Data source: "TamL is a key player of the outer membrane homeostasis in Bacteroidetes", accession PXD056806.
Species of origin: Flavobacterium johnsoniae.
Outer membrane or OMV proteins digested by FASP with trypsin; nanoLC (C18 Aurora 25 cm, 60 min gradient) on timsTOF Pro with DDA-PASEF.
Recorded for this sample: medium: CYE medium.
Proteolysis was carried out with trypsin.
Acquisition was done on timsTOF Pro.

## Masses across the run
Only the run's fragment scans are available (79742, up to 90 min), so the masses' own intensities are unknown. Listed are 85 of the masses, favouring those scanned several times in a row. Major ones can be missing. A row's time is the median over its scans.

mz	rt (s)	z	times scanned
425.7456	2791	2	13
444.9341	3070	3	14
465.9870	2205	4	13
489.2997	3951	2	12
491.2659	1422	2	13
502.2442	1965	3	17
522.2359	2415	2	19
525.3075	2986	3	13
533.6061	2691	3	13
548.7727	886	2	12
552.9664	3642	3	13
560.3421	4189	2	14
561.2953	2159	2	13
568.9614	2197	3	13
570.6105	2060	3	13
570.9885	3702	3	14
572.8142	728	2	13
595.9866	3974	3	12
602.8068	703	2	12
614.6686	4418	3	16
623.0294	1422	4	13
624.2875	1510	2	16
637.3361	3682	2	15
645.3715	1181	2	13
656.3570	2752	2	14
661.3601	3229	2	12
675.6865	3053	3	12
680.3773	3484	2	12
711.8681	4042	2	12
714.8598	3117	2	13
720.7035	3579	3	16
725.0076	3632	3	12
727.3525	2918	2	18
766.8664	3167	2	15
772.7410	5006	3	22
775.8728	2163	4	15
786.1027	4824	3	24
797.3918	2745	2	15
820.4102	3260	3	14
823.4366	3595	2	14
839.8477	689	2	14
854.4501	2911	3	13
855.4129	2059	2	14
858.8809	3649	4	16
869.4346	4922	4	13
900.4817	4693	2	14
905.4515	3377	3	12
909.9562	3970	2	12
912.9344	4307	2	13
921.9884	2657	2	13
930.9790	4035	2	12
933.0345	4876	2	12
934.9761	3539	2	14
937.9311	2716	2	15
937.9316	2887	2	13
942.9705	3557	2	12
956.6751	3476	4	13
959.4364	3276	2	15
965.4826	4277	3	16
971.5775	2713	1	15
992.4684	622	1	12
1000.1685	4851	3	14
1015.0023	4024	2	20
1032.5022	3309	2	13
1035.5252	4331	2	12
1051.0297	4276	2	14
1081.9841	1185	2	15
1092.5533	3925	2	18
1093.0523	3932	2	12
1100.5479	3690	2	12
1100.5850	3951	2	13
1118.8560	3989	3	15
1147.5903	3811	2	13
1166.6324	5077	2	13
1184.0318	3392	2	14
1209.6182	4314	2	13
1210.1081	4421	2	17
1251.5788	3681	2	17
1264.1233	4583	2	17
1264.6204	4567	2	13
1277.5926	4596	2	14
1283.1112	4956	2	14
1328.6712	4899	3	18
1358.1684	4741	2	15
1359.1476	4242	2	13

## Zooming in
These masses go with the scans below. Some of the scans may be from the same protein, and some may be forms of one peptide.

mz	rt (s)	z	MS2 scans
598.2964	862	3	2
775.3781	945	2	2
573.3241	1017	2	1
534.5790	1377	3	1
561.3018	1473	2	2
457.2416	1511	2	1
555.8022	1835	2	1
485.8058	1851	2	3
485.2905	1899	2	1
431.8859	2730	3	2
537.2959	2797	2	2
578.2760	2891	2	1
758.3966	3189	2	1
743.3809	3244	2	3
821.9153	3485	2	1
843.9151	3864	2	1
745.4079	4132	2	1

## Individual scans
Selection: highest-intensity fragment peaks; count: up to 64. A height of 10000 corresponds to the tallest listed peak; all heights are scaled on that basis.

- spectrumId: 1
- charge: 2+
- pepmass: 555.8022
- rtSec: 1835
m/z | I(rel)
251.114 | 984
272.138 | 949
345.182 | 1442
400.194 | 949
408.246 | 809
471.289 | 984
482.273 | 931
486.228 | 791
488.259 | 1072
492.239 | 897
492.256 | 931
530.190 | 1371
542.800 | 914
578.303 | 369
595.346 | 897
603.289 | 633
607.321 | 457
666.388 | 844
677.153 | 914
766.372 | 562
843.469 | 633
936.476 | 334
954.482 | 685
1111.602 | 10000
Peak labels: 488.259 = y4; 843.469 = y7 +LEL; 936.476 = b8; 272.138 = y2-NH3; 400.194 = y3-NH3; 251.114 = b2-NH3; 492.256 = b4-H2O
Proposed peptide: (pyro)-QRLELAQNR, probability 90%

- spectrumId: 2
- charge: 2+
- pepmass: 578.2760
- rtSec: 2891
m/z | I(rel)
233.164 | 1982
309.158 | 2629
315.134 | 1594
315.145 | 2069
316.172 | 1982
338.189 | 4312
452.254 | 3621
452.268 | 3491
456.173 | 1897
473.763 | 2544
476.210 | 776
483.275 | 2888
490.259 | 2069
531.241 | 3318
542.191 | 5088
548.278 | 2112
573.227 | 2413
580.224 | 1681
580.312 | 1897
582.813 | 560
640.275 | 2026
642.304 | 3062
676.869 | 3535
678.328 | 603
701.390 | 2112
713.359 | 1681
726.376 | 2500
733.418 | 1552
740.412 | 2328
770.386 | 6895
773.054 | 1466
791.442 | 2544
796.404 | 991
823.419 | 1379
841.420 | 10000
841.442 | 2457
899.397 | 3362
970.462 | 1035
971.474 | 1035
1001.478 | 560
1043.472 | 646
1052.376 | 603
Peak labels: 338.189 = y2 +YR; 713.359 = y5 +FDL; 770.386 = y6 +G; 841.420 = y7 +A; 970.462 = y8 +E; 315.134 = b3 +NAE; 548.278 = y4-H2O; 823.419 = y7-H2O; 573.227 = b6-NH3; 971.474 = y8 iso1
Proposed peptide: NAEAGFDLYR, probability 99%

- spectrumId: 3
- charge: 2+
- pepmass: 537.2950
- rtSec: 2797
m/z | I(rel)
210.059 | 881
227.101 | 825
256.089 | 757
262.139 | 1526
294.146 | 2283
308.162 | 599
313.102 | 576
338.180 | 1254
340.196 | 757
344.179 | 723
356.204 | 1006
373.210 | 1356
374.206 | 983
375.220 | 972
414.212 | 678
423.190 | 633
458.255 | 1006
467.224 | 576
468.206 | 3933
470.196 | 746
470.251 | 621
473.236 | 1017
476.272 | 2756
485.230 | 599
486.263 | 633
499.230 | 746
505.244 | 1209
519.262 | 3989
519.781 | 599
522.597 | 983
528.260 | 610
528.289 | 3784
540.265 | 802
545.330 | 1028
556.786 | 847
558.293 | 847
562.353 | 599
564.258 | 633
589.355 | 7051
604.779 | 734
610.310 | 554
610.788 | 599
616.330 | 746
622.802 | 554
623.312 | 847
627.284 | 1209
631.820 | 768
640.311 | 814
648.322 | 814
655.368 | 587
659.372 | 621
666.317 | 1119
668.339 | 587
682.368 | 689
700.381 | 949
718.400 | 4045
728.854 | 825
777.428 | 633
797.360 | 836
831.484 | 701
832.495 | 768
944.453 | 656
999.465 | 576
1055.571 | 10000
Peak labels: 262.139 = y2 +DK; 375.220 = y3 +L; 476.272 = y4 +T; 589.355 = y5 +I; 718.400 = y6 +E; 831.484 = y7 +L; 485.230 = b4; 458.255 = y4-H2O; 700.381 = y6-H2O; 338.180 = b3-H2O; 467.224 = b4-H2O; 468.206 = b4-NH3; 528.289 = prec-H2O++; 344.179 = internal EIT
Proposed peptide: QNLEITLDK, probability 99%

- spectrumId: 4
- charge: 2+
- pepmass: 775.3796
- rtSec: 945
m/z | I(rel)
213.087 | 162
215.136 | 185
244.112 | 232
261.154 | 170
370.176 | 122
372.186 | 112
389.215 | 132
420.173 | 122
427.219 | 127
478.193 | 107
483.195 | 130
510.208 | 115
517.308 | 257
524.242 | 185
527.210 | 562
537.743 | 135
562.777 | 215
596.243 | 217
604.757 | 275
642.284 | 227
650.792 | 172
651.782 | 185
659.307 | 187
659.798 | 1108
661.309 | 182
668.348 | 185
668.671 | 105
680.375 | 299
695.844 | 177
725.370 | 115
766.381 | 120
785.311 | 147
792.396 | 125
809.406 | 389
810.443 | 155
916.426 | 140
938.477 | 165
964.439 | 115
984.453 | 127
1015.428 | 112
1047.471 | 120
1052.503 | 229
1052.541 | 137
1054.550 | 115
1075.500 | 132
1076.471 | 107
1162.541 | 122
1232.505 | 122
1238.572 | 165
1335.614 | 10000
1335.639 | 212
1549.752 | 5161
Peak labels: 261.154 = y2 +NK; 389.215 = y3 +Q; 517.308 = y4 +K; 680.375 = y5 +Y; 809.406 = y6 +E; 1052.503 = y8 +NE; 1238.572 = y10 +DA; 1335.614 = y11 +P; 215.136 = b2 +TL; 427.219 = b4 +PD; 372.186 = y3-NH3; 792.396 = y6-NH3; 659.307 = y11-H2O++; 659.798 = y11-NH3++; 1015.428 = b9-H2O; 766.381 = prec-H2O++; 1549.752 = prec; 213.087 = internal PD; 527.210 = internal PDANE
Proposed peptide: TLPDANEEYKQNK, probability 99%

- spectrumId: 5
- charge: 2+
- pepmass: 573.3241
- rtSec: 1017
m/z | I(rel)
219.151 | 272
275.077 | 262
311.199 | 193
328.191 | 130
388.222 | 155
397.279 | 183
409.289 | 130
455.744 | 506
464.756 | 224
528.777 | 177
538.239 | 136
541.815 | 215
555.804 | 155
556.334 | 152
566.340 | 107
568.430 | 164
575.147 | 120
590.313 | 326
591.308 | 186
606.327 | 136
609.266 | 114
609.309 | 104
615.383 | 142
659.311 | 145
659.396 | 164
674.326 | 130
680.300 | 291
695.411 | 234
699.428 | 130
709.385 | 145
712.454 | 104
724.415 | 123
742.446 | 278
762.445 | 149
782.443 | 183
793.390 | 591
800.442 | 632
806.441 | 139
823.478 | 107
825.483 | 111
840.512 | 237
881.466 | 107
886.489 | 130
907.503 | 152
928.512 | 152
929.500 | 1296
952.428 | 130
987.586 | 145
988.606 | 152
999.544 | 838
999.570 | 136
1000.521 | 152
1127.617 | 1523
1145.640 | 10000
Peak labels: 556.334 = y5; 712.454 = y6 +R; 840.512 = y7 +Q; 987.586 = y8 +F; 590.313 = b5; 800.442 = b7 +PL; 928.512 = b8 +Q; 464.756 = b8++; 999.544 = b9 +A; 695.411 = y6-NH3; 823.478 = y7-NH3; 782.443 = b7-H2O; 455.744 = b8-H2O++
Proposed peptide: GTFQRPLQAK, probability 99%

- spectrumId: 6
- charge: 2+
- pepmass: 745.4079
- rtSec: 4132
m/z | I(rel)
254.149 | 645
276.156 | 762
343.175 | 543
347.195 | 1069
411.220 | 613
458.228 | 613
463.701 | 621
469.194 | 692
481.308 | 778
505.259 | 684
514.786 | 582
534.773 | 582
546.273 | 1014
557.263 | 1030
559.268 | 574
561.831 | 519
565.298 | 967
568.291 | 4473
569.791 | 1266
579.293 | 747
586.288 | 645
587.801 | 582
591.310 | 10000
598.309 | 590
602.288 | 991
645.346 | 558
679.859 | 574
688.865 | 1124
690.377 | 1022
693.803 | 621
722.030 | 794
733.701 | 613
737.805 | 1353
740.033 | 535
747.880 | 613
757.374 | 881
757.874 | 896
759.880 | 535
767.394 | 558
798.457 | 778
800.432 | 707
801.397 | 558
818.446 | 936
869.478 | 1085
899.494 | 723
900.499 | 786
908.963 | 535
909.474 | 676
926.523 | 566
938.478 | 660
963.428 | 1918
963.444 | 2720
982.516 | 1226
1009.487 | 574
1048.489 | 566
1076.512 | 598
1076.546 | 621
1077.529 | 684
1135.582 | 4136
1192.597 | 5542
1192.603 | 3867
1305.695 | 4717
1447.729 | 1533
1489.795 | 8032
Peak labels: 276.156 = y2 +EK; 347.195 = y3 +A; 591.310 = y5 +PF; 690.377 = y6 +V; 818.446 = y7 +Q; 1135.582 = y10 +PGY; 568.291 = y10++; 1192.597 = y11 +G; 1305.695 = y12 +I; 688.865 = y13++ +A; 800.432 = b8; 899.494 = b9 +V; 587.801 = y11-H2O++; 679.859 = y13-H2O++; 900.499 = b9 iso1
Proposed peptide: IAIGPGYQVPFAEK, probability 99%

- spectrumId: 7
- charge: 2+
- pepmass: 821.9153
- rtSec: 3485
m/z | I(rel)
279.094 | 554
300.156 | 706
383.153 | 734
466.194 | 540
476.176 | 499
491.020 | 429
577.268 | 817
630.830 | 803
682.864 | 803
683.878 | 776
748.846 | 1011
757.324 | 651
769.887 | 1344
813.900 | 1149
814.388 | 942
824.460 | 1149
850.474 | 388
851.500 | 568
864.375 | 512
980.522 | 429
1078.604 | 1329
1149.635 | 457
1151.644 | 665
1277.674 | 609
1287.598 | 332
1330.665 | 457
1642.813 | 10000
Peak labels: 850.474 = y7; 1078.604 = y9 +VE; 1149.635 = y10 +A; 1277.674 = y11 +Q; 682.864 = y12++ +S; 279.094 = b2 +DY; 864.375 = b8; 630.830 = y11-NH3++; 476.176 = b4-H2O; 1642.813 = prec; 300.156 = internal AVE
Proposed peptide: DYSQAVEAYKEALR, probability 90%

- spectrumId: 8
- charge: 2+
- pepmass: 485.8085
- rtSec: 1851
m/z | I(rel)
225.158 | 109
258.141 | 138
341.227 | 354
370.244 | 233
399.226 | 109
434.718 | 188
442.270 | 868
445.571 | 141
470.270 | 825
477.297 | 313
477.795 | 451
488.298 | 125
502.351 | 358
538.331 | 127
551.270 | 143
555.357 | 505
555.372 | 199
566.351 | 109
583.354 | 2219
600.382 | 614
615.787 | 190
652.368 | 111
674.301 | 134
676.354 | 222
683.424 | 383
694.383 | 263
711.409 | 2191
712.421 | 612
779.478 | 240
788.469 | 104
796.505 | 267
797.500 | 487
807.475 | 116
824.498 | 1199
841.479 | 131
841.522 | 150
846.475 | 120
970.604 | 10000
Peak labels: 341.227 = b3 +RIA; 470.270 = b4 +E; 583.354 = b5 +L; 711.409 = b6 +Q; 824.498 = b7 +L; 370.244 = y3-H2O; 694.383 = b6-NH3; 807.475 = b7-NH3; 555.357 = a5; 796.505 = a7; 970.604 = prec
Proposed peptide: RIAELQLK, probability 98%

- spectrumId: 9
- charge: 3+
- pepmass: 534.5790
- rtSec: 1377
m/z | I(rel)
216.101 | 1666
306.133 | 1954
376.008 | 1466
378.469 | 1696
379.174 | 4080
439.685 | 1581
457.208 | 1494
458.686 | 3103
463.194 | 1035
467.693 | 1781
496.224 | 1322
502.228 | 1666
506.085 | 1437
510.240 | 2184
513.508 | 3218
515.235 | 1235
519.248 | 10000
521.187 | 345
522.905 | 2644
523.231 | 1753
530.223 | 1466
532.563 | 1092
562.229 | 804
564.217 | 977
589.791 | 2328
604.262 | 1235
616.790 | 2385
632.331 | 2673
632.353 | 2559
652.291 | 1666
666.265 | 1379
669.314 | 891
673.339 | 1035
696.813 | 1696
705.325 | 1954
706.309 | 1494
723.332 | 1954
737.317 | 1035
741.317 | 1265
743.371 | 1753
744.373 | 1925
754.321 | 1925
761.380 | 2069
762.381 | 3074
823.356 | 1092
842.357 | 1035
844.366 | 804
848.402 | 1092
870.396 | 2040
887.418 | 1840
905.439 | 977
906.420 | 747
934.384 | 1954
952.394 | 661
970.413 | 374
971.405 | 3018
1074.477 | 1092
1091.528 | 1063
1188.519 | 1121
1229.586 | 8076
Peak labels: 519.248 = y4; 632.331 = y5 +I; 761.380 = y6 +E; 848.402 = y7 +S; 905.439 = y8 +G; 1091.528 = y9 +W; 754.321 = b7; 970.413 = b9 +SE; 502.228 = y4-NH3; 743.371 = y6-H2O; 887.418 = y8-H2O; 1074.477 = y9-NH3; 823.356 = b8-H2O; 952.394 = b9-H2O
Proposed peptide: GTTNHWGSEINTER, probability 90%

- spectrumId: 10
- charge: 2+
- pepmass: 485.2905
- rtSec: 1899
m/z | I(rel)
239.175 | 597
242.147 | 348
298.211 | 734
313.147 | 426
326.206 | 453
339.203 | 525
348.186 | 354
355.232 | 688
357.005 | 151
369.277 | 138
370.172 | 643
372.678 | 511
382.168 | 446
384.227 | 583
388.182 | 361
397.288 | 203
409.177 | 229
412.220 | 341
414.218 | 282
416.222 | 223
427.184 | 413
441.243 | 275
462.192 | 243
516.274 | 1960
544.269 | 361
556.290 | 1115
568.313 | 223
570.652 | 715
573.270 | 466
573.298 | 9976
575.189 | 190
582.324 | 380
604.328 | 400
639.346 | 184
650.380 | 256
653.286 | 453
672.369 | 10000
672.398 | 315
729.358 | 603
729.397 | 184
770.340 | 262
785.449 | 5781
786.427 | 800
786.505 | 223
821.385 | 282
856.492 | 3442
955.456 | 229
Peak labels: 516.274 = y6; 573.298 = y7 +G; 672.369 = y8 +V; 785.449 = y9 +I; 856.492 = y10 +A; 298.211 = b3 +IAI; 397.288 = b4 +V; 384.227 = y9-H2O++; 370.172 = internal PSGAG
Proposed peptide: IAIVGPSGAGK, probability 99%

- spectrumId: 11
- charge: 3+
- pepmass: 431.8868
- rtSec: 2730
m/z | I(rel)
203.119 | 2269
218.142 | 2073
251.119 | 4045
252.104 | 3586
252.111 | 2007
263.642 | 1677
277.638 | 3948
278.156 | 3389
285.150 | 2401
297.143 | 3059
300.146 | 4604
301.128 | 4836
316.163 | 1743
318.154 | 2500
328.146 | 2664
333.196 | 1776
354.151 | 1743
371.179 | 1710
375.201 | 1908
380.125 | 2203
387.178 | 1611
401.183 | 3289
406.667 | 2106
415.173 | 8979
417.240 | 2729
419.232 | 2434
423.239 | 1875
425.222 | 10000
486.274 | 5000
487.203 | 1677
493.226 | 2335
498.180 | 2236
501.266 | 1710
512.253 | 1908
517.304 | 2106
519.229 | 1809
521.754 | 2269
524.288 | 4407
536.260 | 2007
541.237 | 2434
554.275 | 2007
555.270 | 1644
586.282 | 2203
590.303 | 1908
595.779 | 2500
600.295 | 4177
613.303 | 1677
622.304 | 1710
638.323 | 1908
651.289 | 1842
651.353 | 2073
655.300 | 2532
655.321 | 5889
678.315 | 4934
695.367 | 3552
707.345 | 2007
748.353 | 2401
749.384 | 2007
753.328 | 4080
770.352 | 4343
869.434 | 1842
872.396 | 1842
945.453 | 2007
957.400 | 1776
Peak labels: 278.156 = y2 +MK; 425.222 = y3 +F; 524.288 = y4 +V; 638.323 = y5 +N; 695.367 = y6 +G; 300.146 = b5++; 770.352 = b7 +GN; 869.434 = b8 +V; 678.315 = y6-NH3; 521.754 = y9-NH3++; 354.151 = b3-H2O; 753.328 = b7-NH3; 415.173 = internal YHN
Proposed peptide: AYHNLGNVFMK, probability 99%

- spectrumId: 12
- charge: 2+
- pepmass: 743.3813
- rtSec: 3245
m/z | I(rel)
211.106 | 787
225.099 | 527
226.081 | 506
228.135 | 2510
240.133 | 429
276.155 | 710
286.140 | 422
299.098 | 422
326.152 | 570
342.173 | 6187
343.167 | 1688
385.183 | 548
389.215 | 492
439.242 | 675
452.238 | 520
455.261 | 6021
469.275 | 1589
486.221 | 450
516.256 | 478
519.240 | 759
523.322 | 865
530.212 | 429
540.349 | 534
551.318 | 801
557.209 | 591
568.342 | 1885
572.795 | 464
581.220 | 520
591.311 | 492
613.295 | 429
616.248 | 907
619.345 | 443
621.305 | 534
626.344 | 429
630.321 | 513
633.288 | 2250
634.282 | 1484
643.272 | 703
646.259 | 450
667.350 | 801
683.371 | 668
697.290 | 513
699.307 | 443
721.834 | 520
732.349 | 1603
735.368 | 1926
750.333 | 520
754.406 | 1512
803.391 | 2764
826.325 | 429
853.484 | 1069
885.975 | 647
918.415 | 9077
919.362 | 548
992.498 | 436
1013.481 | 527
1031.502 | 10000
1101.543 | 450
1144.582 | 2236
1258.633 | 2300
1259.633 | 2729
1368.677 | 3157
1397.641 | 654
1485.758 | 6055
Peak labels: 276.155 = y2 +EK; 519.240 = y4 +NE; 633.288 = y5 +N; 732.349 = y6 +V; 803.391 = y7 +A; 918.415 = y8 +D; 1031.502 = y9 +L; 516.256 = y9++; 1144.582 = y10 +L; 572.795 = y10++; 1258.633 = y11 +N; 228.135 = b2 +VQ; 342.173 = b3 +N; 455.261 = b4 +L; 568.342 = b5 +L; 683.371 = b6 +D; 754.406 = b7 +A; 853.484 = b8 +V; 616.248 = y5-NH3; 1013.481 = y9-H2O; 621.305 = y11-NH3++; 1368.677 = y12-H2O; 211.106 = b2-NH3; 551.318 = b5-NH3; 540.349 = a5; 1485.758 = prec; 286.140 = internal DAV; 469.275 = internal QNLL; 1259.633 = y11 iso1
Proposed peptide: VQNLLDAVNNEEK, probability 99%

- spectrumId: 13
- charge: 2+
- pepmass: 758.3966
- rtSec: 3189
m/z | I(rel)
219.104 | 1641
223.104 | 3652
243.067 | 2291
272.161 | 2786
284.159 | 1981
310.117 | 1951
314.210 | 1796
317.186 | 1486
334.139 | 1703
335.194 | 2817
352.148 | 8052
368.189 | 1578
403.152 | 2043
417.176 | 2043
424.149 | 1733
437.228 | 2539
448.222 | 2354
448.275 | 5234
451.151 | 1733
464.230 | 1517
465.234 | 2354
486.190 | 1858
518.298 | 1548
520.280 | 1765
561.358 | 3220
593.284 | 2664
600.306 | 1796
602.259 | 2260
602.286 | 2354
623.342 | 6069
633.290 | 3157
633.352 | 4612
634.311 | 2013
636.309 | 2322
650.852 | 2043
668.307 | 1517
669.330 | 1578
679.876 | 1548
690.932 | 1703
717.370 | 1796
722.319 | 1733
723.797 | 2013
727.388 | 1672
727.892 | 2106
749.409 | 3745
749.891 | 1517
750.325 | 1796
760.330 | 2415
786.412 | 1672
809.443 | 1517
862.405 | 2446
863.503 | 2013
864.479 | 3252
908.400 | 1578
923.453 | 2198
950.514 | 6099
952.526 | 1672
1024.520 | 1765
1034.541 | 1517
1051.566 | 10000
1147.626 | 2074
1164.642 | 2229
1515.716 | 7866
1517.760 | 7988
Peak labels: 335.194 = y3 +TSK; 448.275 = y4 +I; 561.358 = y5 +L; 950.514 = y9; 1051.566 = y10 +T; 1164.642 = y11 +L; 633.352 = y12++ +T; 352.148 = b3 +SYT; 465.234 = b4 +L; 317.186 = y3-H2O; 1034.541 = y10-NH3; 1147.626 = y11-NH3; 334.139 = b3-H2O; 750.325 = b7-NH3; 223.104 = a2; 749.891 = prec-NH3++; 314.210 = internal SLI
Proposed peptide: SYTLTSNTSLITSK, probability 98%

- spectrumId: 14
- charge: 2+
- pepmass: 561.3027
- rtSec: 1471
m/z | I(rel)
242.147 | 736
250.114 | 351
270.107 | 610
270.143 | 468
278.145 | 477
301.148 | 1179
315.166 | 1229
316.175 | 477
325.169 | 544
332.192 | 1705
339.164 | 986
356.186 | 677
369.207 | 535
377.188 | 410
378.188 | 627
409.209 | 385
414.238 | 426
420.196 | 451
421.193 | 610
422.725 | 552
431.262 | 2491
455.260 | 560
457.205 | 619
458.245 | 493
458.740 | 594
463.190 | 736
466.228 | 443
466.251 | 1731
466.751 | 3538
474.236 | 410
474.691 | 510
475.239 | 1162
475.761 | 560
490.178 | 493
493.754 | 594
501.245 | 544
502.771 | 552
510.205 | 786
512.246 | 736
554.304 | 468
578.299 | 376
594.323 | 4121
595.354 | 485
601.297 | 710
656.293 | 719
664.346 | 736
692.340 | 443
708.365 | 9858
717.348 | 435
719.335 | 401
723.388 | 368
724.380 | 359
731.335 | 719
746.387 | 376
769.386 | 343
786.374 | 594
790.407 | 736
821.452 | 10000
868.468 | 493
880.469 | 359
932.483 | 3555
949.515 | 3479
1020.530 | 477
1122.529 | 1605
Peak labels: 332.192 = y3 +NAK; 431.262 = y4 +V; 594.323 = y5 +Y; 708.365 = y6 +N; 821.452 = y7 +L; 949.515 = y8 +Q; 1020.530 = y9 +A; 301.148 = b3 +TAQ; 414.238 = b4 +L; 790.407 = b7 +NYV; 315.166 = y3-NH3; 932.483 = y8-NH3; 466.751 = y8-NH3++; 242.147 = internal QL
Proposed peptide: TAQLNYVNAK, probability 99%

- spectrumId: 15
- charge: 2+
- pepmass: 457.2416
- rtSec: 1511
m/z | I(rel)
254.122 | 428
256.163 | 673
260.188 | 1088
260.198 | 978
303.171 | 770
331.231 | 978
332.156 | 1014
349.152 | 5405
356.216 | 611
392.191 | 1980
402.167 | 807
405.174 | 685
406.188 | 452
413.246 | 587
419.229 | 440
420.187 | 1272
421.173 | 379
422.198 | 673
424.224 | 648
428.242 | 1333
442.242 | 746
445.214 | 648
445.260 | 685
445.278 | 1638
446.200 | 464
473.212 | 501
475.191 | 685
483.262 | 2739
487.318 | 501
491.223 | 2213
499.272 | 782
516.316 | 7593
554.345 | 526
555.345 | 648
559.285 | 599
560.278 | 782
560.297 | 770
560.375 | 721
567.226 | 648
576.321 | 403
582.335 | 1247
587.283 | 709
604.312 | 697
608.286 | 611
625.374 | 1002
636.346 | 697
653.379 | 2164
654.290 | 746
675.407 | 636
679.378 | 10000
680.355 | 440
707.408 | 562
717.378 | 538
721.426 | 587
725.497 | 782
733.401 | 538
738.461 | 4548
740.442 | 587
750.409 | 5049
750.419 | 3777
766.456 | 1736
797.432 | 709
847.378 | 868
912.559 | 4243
Peak labels: 260.198 = y2 +IK; 445.278 = y4 +NA; 516.316 = y5 +A; 679.378 = y6 +Y; 750.419 = y7 +A; 654.290 = b6; 349.152 = internal YAN; 420.187 = internal AYAN
Proposed peptide: YAYANAIK, probability 99%

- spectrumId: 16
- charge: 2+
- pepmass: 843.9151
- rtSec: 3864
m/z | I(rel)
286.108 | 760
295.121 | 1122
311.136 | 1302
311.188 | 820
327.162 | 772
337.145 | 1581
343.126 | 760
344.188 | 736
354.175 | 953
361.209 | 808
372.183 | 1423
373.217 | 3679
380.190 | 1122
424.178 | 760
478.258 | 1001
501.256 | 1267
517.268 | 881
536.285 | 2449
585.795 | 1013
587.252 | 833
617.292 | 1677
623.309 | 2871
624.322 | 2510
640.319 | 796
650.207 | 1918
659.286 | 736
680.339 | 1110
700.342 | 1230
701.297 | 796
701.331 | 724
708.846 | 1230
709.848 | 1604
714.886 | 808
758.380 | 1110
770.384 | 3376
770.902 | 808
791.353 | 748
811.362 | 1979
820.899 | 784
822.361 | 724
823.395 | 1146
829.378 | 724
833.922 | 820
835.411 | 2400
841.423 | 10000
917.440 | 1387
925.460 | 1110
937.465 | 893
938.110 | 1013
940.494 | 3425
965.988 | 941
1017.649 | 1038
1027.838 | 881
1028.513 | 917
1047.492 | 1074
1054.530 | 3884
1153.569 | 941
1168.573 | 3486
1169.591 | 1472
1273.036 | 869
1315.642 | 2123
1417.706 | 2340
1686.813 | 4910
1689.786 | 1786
Peak labels: 373.217 = y3 +PTR; 536.285 = y4 +Y; 623.309 = y5 +S; 770.384 = y6 +F; 841.423 = y7 +A; 940.494 = y8 +V; 1054.530 = y9 +N; 1168.573 = y10 +N; 1315.642 = y11 +F; 708.846 = y12++ +T; 758.380 = y13++ +V; 372.183 = b4; 917.440 = b9; 823.395 = y7-H2O; 700.342 = y12-NH3++; 354.175 = b4-H2O; 829.378 = b8-NH3; 1047.492 = b10-NH3; 835.411 = prec-NH3++; 1686.813 = prec
Proposed peptide: GNVTFNNVAFSYPTR, probability 99%

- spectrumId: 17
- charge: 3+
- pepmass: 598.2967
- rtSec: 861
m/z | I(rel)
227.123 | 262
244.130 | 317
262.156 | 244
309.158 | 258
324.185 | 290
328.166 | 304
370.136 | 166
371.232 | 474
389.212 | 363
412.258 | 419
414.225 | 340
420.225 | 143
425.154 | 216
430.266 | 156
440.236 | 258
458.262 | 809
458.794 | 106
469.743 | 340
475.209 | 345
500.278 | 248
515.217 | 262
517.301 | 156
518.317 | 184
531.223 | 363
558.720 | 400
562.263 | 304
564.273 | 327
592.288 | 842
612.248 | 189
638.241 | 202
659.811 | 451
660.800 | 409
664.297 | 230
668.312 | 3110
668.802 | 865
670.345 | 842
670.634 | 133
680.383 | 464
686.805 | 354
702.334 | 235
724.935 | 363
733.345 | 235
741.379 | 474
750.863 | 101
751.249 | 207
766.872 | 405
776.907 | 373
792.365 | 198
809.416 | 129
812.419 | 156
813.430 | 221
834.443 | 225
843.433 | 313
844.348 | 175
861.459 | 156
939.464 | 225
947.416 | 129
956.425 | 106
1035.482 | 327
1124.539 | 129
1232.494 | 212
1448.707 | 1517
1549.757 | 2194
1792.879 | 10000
Against scan 4, the neutral mass is about 243.12 Da heavier. Shared peaks include that scan's y3, y4, y5 and y6. Moved by the same mass: scan 4's b2 to 458.262 (b4 here), b4 to 670.345 (b6 here).
Peak labels: 389.212 = y3 +QNK; 517.301 = y4 +K; 680.383 = y5 +Y; 809.416 = y6 +E; 668.312 = y11++; 1448.707 = y12 +L; 1549.757 = y13 +T; 244.130 = b2 +DK; 458.262 = b4 +TL; 670.345 = b6 +PD; 741.379 = b7 +A; 766.872 = b13++; 500.278 = y4-NH3; 1035.482 = y8-NH3; 659.811 = y11-NH3++; 430.266 = a4; 592.288 = prec-H2O+++; 1792.879 = prec; 420.225 = internal YKQ
Proposed peptide: DKTLPDANEEYKQNK, probability 99%

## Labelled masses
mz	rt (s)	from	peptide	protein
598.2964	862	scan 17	DKTLPDANEEYKQNK	BatC-like protein (A5FM13)
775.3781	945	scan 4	TLPDANEEYKQNK	BatC-like protein (A5FM13)
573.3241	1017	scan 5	GTFQRPLQAK	Outer membrane receptor for ferrienterochelin and colicins (A0A1M5GNE7)
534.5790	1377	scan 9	GTTNHWGSEINTER	Outer membrane receptor for ferrienterochelin and colicins (A0A1M5GNE7)
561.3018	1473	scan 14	TAQLNYVNAK	Outer membrane protein TolC (A0A1M5SL23)
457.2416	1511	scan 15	YAYANAIK	BatC-like protein (A5FM13)
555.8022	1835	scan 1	(pyro)-QRLELAQNR	Outer membrane protein TolC (A0A1M5SL23)
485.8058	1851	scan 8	RIAELQLK	Outer membrane protein TolC (A0A1M5SL23)
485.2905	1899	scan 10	IAIVGPSGAGK	ABC transporter, permease/ATP-binding protein (A0A1M6TKT4)
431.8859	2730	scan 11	AYHNLGNVFMK	BatC-like protein (A5FM13)
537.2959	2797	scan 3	QNLEITLDK	Outer membrane protein TolC (A0A1M5SL23)
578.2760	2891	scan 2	NAEAGFDLYR	Outer membrane receptor for ferrienterochelin and colicins (A0A1M5GNE7)
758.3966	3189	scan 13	SYTLTSNTSLITSK	Outer membrane receptor for ferrienterochelin and colicins (A0A1M5GNE7)
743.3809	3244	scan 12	VQNLLDAVNNEEK	BatC-like protein (A5FM13)
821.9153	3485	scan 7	DYSQAVEAYKEALR	BatC-like protein (A5FM13)
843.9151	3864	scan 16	GNVTFNNVAFSYPTR	ABC transporter, permease/ATP-binding protein (A0A1M6TKT4)
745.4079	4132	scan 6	IAIGPGYQVPFAEK	NADH:flavin oxidoreductase/NADH oxidase (A5FKS1)

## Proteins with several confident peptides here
- Scans 1, 3, 8 and 14: 4 peptides of Outer membrane protein TolC (SAMN05444388_11041, A0A1M5SL23). These scans cover residues 171-179, 266-273, 380-388 and 401-410 of its 436 residues.
- Scans 2, 5, 9 and 13: 4 peptides of Outer membrane receptor for ferrienterochelin and colicins (SAMN05444388_101491, A0A1M5GNE7). These scans cover residues 38-51, 257-270, 469-478 and 540-549 of its 668 residues.
- Scans 4, 7, 11, 12, 15 and 17: 6 peptides of BatC-like protein (Fjoh_0721, A5FM13). These scans cover residues 22-36, 76-83, 94-104, 107-120 and 224-236 of its 258 residues.
- Scans 10 and 16: 2 peptides of ABC transporter, permease/ATP-binding protein (SAMN05444388_11538, A0A1M6TKT4). These scans cover residues 350-364 and 383-393 of its 594 residues.